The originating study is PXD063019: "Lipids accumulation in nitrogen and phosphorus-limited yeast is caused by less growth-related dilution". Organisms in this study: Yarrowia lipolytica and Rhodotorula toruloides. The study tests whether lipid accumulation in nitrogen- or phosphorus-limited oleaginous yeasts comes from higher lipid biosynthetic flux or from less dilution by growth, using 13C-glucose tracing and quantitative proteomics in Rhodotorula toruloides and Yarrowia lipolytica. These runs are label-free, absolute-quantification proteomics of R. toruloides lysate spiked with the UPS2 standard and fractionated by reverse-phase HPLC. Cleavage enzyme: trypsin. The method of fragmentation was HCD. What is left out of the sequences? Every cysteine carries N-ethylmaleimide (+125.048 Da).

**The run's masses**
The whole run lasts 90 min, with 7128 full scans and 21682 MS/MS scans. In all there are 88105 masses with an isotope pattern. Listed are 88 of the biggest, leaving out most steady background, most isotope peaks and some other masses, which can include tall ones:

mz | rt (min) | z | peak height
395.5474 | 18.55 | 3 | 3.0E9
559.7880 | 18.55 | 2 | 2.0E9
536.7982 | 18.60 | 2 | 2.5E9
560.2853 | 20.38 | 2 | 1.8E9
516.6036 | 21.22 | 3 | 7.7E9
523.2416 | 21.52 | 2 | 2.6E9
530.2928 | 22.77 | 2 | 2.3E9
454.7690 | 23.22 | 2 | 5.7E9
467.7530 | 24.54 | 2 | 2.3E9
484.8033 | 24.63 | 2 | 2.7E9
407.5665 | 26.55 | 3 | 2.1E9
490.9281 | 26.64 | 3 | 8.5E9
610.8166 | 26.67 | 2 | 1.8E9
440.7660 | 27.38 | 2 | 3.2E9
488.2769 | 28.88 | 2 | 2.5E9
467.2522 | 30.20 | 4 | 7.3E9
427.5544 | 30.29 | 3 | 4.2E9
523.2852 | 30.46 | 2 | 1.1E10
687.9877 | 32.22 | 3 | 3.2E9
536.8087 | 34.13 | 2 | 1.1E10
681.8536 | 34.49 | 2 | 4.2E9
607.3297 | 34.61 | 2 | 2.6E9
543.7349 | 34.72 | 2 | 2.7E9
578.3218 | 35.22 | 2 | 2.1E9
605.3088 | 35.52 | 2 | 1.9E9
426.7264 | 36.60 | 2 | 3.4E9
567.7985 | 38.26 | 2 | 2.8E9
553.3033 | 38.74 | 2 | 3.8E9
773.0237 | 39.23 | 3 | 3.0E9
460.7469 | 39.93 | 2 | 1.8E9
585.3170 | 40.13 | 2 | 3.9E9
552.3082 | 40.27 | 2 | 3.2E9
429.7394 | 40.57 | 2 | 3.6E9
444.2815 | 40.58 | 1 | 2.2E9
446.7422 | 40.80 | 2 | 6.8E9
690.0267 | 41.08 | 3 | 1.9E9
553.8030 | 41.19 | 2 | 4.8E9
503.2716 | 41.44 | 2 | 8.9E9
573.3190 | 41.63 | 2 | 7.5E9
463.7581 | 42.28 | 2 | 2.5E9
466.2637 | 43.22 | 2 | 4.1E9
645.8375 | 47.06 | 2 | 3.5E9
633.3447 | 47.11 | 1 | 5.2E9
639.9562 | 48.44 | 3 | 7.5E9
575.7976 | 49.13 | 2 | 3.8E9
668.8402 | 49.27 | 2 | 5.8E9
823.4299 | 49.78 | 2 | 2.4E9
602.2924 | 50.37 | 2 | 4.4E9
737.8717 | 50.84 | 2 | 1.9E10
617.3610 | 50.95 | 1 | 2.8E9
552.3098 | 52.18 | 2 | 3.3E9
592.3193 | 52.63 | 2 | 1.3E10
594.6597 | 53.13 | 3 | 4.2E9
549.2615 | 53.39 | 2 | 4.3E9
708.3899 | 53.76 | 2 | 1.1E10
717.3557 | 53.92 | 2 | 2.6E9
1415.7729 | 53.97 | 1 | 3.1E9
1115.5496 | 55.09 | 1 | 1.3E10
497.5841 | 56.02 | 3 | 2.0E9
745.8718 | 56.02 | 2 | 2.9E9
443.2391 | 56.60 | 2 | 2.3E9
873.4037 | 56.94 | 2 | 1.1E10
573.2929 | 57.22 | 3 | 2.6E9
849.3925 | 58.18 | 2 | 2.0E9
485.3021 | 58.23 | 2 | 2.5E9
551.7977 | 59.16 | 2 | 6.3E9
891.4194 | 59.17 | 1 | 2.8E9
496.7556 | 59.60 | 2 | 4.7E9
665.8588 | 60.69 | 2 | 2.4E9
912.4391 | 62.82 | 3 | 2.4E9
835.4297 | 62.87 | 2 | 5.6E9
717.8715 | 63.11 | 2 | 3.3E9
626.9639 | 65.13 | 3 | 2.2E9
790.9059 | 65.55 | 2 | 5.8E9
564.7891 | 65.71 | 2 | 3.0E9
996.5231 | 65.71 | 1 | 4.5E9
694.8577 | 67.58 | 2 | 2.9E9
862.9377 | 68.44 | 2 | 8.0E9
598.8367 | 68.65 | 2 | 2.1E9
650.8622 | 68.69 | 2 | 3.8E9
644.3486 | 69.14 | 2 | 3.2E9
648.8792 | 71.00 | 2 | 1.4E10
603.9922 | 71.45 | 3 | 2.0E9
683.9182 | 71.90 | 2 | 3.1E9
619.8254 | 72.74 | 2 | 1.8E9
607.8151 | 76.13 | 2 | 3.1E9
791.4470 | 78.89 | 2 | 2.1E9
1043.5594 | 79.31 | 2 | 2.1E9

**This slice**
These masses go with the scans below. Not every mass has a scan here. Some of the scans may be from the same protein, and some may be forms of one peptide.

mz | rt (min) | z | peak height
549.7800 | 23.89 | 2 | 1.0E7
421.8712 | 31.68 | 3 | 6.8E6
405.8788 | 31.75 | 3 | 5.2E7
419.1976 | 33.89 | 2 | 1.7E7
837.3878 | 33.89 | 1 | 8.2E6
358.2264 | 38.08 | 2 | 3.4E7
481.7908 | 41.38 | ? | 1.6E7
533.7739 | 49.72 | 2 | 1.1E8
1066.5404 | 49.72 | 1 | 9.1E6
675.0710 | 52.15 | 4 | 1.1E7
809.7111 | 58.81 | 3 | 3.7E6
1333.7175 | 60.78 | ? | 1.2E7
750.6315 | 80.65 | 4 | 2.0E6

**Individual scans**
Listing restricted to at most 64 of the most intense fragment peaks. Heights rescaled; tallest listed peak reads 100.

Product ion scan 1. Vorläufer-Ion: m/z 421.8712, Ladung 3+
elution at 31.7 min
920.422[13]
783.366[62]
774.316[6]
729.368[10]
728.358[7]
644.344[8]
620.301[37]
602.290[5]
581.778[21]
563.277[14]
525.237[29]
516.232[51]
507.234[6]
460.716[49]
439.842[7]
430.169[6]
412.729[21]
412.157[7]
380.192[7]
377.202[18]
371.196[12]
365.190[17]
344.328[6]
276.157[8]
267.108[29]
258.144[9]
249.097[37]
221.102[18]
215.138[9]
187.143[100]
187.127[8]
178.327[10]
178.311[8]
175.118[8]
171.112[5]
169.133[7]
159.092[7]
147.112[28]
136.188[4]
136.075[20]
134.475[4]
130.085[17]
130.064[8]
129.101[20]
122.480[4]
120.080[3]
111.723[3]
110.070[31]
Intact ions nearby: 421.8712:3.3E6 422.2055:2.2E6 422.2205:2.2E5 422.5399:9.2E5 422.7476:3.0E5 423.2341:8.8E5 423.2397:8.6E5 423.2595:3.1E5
Fragment matches: immonium H = 110.070; y1-18 = 129.101; y1-17 = 130.085; immonium Y = 136.075; y1 = 147.112; immonium W = 159.092; a2 = 187.143; b2 = 215.138; EH-18 internal = 249.097; y2-18 = 258.144; EH internal = 267.108; y2 = 276.157; y3 = 377.202; IEH internal = 380.192; EHY-18 internal = 412.157; EHY internal = 430.169; y7^2+ = 460.716; y8-18^2+ = 516.232; y8^2+ = 525.237; y4 = 563.277; y9^2+ = 581.778; y5-18 = 602.290; y5 = 620.301; y6 = 783.366; y7 = 920.422
ID: TIEHYGWTEK, very high

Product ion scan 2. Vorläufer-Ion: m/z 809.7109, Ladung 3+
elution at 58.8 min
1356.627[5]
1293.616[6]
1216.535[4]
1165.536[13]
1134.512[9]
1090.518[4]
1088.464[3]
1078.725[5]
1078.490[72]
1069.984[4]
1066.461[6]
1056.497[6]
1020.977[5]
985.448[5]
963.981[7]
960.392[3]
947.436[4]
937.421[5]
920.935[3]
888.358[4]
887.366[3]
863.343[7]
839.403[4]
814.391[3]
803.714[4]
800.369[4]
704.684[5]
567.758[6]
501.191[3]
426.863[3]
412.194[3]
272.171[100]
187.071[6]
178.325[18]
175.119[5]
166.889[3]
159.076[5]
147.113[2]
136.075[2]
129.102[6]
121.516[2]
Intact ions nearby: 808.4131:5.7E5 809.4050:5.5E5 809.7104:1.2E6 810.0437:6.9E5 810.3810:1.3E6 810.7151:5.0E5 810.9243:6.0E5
Fragment matches: a2 = 159.076; y1 = 175.119; b2 = 187.071; y2 = 272.171; b5 = 501.191; y10^2+ = 567.758; b7 = 800.369; prec-18^3+ = 803.714; y14^2+ = 814.391; b15^2+ = 839.403; b8 = 937.421; b17^2+ = 947.436; y16^2+ = 963.981; b18^2+ = 1020.977; y18^2+ = 1056.497; b9 = 1066.461; b19-17^2+ = 1069.984; b19^2+ = 1078.490; y10 = 1134.512; b10 = 1165.536; b11 = 1293.616
ID: DAEGQWLHEVKPTADTDFDPR, very high

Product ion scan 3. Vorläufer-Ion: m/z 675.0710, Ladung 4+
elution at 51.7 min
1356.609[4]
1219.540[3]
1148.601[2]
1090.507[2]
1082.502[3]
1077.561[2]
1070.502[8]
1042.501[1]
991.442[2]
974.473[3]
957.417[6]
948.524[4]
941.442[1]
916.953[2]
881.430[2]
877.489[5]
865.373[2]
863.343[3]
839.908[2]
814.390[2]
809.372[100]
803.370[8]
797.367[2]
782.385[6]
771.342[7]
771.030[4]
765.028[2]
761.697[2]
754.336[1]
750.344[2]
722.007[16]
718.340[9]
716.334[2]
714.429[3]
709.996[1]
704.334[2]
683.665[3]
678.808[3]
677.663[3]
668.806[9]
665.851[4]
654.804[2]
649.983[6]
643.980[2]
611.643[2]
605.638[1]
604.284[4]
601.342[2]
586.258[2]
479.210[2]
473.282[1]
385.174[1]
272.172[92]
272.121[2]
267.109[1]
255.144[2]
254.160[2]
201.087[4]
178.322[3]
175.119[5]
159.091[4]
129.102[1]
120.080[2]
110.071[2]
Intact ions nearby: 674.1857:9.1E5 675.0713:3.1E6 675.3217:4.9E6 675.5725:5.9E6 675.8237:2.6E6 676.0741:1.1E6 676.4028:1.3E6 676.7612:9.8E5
Relative to scan 2, this peptide measures about 270.14 Da heavier. Shared peaks include that scan's y1, y2 and y14^2+. Moved by the same mass, divided by the ion's charge: scan 2's b5 to 771.342 (b7 here), b7 to 1070.502 (b9 here), b15^2+ to 974.473 (b17^2+ here), b17^2+ to 1082.502 (b19^2+ here).
Fragment matches: immonium H = 110.071; immonium F = 120.080; immonium W = 159.091; y1 = 175.119; AE internal = 201.087; y2-18 = 254.160; y2-17 = 255.144; HE internal = 267.109; y2 = 272.172; PTAD internal = 385.174; b8^2+ = 479.210; b5 = 586.258; b10^2+ = 604.284; b16^3+ = 611.643; b17^3+ = 649.983; b11^2+ = 668.806; b18^3+ = 683.665; b12^2+ = 718.340; b19^3+ = 722.007; y6 = 750.344; b20^3+ = 771.030; b7 = 771.342; b13^2+ = 782.385; b21^3+ = 809.372; y14^2+ = 814.390; y7 = 865.373; b15^2+ = 881.430; b16^2+ = 916.953; b8 = 957.417; b17^2+ = 974.473; a9 = 1042.501; b9 = 1070.502; b19^2+ = 1082.502
ID: NRDAEGQWLHEVKPTADTDFDPR, very high

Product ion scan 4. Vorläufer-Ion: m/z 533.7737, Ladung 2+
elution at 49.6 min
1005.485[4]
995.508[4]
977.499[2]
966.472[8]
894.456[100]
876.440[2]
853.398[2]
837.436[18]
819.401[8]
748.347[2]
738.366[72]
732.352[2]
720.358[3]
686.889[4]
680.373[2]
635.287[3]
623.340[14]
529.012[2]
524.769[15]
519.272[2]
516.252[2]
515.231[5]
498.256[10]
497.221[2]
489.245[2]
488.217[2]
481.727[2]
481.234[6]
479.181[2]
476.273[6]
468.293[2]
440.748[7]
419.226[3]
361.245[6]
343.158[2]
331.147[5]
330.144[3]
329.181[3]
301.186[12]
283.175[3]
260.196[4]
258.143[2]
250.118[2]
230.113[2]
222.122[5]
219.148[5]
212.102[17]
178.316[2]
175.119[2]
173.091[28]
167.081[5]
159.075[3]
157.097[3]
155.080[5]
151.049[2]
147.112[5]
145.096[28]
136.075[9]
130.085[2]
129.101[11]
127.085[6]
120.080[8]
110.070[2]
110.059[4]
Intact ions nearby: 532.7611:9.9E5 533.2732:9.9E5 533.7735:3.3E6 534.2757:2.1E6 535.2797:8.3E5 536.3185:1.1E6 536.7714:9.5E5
Fragment matches: immonium F = 120.080; y1-18 = 129.101; y1-17 = 130.085; a2 = 145.096; y1 = 147.112; b2-18 = 155.080; GV internal = 157.097; TG internal = 159.075; b2 = 173.091; b3-18 = 212.102; b3 = 230.113; TGV internal = 258.143; y2 = 260.196; a4 = 301.186; b4 = 329.181; y3 = 361.245; y7^2+ = 419.226; y4 = 476.273; DFDT internal = 479.181; y9-18^2+ = 489.245; y9^2+ = 498.256; prec-18^2+ = 524.769; y5 = 623.340; y6-18 = 720.358; y6 = 738.366; y7 = 837.436; y8-18 = 876.440; y8 = 894.456; y9-18 = 977.499; y9 = 995.508
ID: ATGVDFDTLK, very high

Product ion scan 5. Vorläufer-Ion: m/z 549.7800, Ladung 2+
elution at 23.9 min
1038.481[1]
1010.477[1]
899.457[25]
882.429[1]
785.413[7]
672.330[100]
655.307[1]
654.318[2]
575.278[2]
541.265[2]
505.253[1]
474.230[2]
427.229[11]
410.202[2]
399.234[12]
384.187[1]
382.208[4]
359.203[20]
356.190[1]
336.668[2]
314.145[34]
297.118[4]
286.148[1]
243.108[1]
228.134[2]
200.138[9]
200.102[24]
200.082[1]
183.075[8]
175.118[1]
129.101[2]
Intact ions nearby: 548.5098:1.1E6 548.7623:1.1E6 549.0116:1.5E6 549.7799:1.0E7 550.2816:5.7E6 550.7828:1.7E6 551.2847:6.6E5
Fragment matches: y1 = 175.118; b2-17 = 183.075; b2 = 200.102; NI-28 internal = 200.138; NI internal = 228.134; QN internal = 243.108; a3 = 286.148; b3-17 = 297.118; b3 = 314.145; y6^2+ = 336.668; QNI internal = 356.190; y3 = 359.203; a4 = 399.234; b4-17 = 410.202; b4 = 427.229; y4 = 474.230; y9-18^2+ = 505.253; prec-17^2+ = 541.265; y5 = 575.278; y6-18 = 654.318; y6-17 = 655.307; y6 = 672.330; y7 = 785.413; y8-17 = 882.429; y8 = 899.457
ID: AQNIPTDPSR, very high

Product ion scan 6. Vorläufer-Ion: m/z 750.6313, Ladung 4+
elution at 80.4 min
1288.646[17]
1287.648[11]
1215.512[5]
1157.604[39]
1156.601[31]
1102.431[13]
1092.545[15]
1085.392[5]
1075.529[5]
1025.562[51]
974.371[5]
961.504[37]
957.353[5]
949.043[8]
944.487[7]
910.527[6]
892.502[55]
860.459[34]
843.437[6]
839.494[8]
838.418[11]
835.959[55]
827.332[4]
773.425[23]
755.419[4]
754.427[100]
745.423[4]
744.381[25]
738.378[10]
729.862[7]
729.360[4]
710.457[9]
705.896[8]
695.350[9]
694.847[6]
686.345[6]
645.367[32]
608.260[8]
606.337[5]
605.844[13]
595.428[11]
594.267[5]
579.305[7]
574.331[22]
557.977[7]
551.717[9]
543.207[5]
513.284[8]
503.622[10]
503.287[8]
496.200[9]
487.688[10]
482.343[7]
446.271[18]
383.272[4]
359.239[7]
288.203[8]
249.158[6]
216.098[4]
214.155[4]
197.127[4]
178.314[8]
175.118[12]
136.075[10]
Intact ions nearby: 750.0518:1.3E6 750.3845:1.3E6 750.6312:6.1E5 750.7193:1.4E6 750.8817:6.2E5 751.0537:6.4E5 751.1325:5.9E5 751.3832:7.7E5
Fragment matches: immonium Y = 136.075; y1 = 175.118; a2 = 214.155; y13^3+ = 503.287; y13^3+ iso1 = 503.622; y10^2+ = 605.844; y12^2+ = 705.896; y13-18^2+ = 745.423; y13^2+ = 754.427; b6 = 827.332; y14^2+ = 835.959; y15^2+ = 892.502; y16^2+ = 949.043; b7 = 974.371; b8-17 = 1085.392; b8 = 1102.431; b9 = 1215.512
ID: QIQDCNM(ox)QIIYPTVPSNIFHALRR with an M+1 precursor, high

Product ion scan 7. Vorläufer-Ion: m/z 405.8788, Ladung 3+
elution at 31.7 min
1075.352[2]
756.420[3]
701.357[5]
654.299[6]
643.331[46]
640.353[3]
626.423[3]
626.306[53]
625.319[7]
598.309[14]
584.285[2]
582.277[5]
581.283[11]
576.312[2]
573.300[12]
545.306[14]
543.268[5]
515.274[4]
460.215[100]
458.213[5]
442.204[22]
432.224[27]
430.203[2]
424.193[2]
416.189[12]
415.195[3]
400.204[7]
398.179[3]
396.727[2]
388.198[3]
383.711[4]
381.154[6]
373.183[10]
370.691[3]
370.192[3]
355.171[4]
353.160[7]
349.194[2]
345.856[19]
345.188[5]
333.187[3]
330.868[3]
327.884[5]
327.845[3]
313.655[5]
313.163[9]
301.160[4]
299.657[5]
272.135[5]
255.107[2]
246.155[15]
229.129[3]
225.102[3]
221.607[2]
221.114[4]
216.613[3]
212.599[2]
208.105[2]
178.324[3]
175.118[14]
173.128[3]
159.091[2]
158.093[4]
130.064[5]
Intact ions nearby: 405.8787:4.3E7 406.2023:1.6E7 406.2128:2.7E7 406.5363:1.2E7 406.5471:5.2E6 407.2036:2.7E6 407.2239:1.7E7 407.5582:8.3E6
Fragment matches: y1-17 = 158.093; immonium W = 159.091; y1 = 175.118; y3-17^2+ = 208.105; b4-18^2+ = 221.607; y2-17 = 229.129; y2 = 246.155; b2-17 = 255.107; b2 = 272.135; y5-18^2+ = 313.163; y5-17^2+ = 313.655; a3 = 345.188; b3-18 = 355.171; b3 = 373.183; QT(-h2o)W internal = 398.179; prec-17^3+ = 400.204; a4 = 432.224; b4-18 = 442.204; b4 = 460.215; y4 = 515.274; a5 = 545.306; b5 = 573.300; y5-18 = 625.319; y5-17 = 626.306; y5 = 643.331; b6 = 701.357; y6 = 756.420
ID: RDTSIQT(-h2o)WAR, high

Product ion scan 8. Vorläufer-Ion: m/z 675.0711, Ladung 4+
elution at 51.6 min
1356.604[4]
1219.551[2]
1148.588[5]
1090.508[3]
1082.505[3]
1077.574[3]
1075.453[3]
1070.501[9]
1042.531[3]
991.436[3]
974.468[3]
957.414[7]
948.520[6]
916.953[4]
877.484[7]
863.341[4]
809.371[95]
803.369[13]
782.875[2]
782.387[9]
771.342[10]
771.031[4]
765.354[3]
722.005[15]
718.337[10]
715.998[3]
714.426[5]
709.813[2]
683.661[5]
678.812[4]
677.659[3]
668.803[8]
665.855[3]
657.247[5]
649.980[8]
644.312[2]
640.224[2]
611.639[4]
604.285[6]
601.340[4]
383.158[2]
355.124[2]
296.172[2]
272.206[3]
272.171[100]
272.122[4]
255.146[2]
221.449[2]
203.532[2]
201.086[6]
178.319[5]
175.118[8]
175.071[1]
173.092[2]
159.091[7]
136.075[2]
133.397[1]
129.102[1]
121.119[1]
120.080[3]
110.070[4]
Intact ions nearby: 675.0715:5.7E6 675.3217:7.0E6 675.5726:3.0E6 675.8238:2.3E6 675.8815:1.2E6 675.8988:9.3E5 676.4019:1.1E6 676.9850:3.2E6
The same precursor as scan 3 and at about the same time. Shared peaks include scan 3's b17^3+, b18^3+, b19^2+, b19^3+, b20^3+, b21^3+, y1 and y2.
Fragment matches: immonium H = 110.070; immonium F = 120.080; immonium W = 159.091; TA internal = 173.092; y1 = 175.118; AE internal = 201.086; y2-17 = 255.146; y2 = 272.171; b10^2+ = 604.285; b16^3+ = 611.639; b17^3+ = 649.980; b11^2+ = 668.803; b18^3+ = 683.661; b12^2+ = 718.337; b19^3+ = 722.005; b20^3+ = 771.031; b7 = 771.342; b13^2+ = 782.387; b21^3+ = 809.371; b16^2+ = 916.953; b8 = 957.414; b17^2+ = 974.468; b9 = 1070.501; b19^2+ = 1082.505
ID: NRDAEGQWLHEVKPTADTDFDPR, very high

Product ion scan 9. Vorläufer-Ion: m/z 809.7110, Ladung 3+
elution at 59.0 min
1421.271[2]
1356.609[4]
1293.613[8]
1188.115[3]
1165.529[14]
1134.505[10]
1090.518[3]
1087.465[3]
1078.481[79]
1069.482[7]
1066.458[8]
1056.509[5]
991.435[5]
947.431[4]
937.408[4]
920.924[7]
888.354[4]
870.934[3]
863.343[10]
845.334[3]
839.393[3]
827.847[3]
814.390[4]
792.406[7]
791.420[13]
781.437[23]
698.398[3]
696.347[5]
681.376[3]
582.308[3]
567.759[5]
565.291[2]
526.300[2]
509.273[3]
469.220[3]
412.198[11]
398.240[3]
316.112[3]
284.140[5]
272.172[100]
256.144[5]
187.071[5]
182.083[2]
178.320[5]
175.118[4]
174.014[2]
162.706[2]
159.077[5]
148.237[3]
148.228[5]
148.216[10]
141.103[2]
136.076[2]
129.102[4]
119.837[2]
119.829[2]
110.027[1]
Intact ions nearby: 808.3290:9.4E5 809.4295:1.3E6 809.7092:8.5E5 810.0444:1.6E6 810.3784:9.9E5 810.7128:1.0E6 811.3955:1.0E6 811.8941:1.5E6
Same precursor as scan 2 and at about the same time. Recurring here: that scan's b17^2+, b19^2+, y1, y2, y10, y10^2+, y14^2+ and y18^2+.
Fragment matches: a2 = 159.077; y1 = 175.118; b2 = 187.071; y2 = 272.172; b3 = 316.112; KPTA internal = 398.240; b8^2+ = 469.220; QWLH internal = 565.291; y10^2+ = 567.759; y14^2+ = 814.390; b15^2+ = 839.393; y15^2+ = 870.934; b8 = 937.408; b17^2+ = 947.431; y18^2+ = 1056.509; b9 = 1066.458; b19-18^2+ = 1069.482; b19^2+ = 1078.481; y10 = 1134.505; b10 = 1165.529; b11 = 1293.613
ID: DAEGQWLHEVKPTADTDFDPR, very high

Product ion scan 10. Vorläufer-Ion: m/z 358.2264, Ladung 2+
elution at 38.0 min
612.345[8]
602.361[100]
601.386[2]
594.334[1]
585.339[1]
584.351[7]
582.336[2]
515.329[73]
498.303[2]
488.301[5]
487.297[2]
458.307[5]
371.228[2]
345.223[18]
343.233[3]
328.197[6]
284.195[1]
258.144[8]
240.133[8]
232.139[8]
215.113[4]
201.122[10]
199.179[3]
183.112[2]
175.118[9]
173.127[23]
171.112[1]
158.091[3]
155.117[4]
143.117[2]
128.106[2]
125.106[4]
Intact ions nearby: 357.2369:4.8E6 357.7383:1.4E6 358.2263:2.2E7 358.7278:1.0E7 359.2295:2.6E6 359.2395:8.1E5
Fragment matches: GL-28 internal = 143.117; y1-17 = 158.091; GL internal = 171.112; a2 = 173.127; y1 = 175.118; b2-18 = 183.112; b2 = 201.122; y2-17 = 215.113; y2 = 232.139; b3-18 = 240.133; b3 = 258.144; GLI internal = 284.195; y3-17 = 328.197; a4 = 343.233; y3 = 345.223; b4 = 371.228; y4 = 458.307; y5-17 = 498.303; y5 = 515.329; y6-18 = 584.351; y6-17 = 585.339; y6 = 602.361
ID: LSGLIGR, moderate; alternatively LSGLLGR, very low
The sequence fits with Ile and with Leu.

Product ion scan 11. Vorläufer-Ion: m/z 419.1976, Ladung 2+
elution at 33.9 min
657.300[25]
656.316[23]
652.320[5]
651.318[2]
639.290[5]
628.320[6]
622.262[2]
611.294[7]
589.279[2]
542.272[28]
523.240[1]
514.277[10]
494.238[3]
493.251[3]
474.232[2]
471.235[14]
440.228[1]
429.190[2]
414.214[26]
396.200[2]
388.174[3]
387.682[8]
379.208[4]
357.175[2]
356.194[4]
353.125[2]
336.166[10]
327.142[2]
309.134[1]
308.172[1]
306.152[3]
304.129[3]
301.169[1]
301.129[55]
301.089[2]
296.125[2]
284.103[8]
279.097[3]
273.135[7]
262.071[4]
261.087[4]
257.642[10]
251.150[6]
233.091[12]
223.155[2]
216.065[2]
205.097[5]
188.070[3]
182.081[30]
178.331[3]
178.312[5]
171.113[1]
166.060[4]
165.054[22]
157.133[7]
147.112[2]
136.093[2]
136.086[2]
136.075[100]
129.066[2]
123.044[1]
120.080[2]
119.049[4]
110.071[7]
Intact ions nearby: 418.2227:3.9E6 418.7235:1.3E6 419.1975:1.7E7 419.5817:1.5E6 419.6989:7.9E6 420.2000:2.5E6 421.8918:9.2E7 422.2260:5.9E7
Fragment matches: immonium H = 110.071; GA internal = 129.066; immonium Y = 136.075; LG internal = 171.113; y1 = 182.081; HL-28 internal = 223.155; HL internal = 251.150; a2 = 273.135; y2-17 = 279.097; y2 = 296.125; b2 = 301.129; HLG internal = 308.172; LGAN internal = 356.194; HLGA internal = 379.208; b3-18 = 396.200; b3 = 414.214; b4 = 471.235; a5 = 514.277; b5 = 542.272; a6 = 628.320; b6-17 = 639.290; b6 = 656.316; y6-17 = 657.300
ID: YHLGANY, high

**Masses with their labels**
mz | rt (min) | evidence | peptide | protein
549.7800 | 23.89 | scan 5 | AQNIPTDPSR | BY PROTMAP: gi|472580335|gb|EMS18145.1| nucleosome assembly protein 1-like 1 [Rhodosporidium toruloides NP11] gi|647398398|emb|CDR42257.1| RHTO0S06e11760g2_1 [Rhodosporidium toruloides] (A0A0K3CGQ9)
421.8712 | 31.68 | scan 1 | TIEHYGWTEK | 2-oxoglutarate dehydrogenase, mitochondrial (A0A0K3CN74)
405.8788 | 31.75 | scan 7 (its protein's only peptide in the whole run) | RDTSIQT(-h2o)WAR | NADH dehydrogenase [ubiquinone] 1 beta subcomplex subunit 11, mitochondrial (A0A061AWL8) (rests on one peptide)
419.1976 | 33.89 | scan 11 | YHLGANY | 2-oxoglutarate dehydrogenase, mitochondrial (A0A0K3CN74)
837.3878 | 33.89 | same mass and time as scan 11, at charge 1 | YHLGANY | 2-oxoglutarate dehydrogenase, mitochondrial (A0A0K3CN74)
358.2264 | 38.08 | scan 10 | LSGLIGR (I or L uncertain) | BY PROTMAP: gi|472580335|gb|EMS18145.1| nucleosome assembly protein 1-like 1 [Rhodosporidium toruloides NP11] gi|647398398|emb|CDR42257.1| RHTO0S06e11760g2_1 [Rhodosporidium toruloides] (A0A0K3CGQ9)
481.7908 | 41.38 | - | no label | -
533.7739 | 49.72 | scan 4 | ATGVDFDTLK | 2-oxoglutarate dehydrogenase, mitochondrial (A0A0K3CN74)
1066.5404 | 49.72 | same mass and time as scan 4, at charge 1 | ATGVDFDTLK | 2-oxoglutarate dehydrogenase, mitochondrial (A0A0K3CN74)
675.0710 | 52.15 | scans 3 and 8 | NRDAEGQWLHEVKPTADTDFDPR | Ribosome biogenesis regulatory protein (A0A061AKH4)
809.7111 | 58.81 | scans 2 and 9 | DAEGQWLHEVKPTADTDFDPR | Ribosome biogenesis regulatory protein (A0A061AKH4)
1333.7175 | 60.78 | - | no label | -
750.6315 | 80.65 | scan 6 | QIQDCNM(ox)QIIYPTVPSNIFHALRR with an M+1 precursor | 2-oxoglutarate dehydrogenase, mitochondrial (A0A0K3CN74)

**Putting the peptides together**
- Scans 1, 4, 6 and 11: 4 peptides of 2-oxoglutarate dehydrogenase, mitochondrial (FGENESH: predicted gene_11.277, A0A0K3CN74). These scans cover residues 275-284, 456-462, 712-721 and 923-946 of its 1141 residues.
- Scans 2, 3, 8 and 9: 2 peptides of Ribosome biogenesis regulatory protein (RHTO0S_03e02102g, A0A061AKH4). These scans cover residues 143-165 of its 328 residues.
- Scans 5 and 10: 2 peptides of BY PROTMAP: gi|472580335|gb|EMS18145.1| nucleosome assembly protein 1-like 1 [Rhodosporidium toruloides NP11] gi|647398398|emb|CDR42257.1| RHTO0S06e11760g2_1 [Rhodosporidium toruloides] (FGENESH: predicted gene_3.653, A0A0K3CGQ9). These scans cover residues 2-11 and 80-86 of its 436 residues.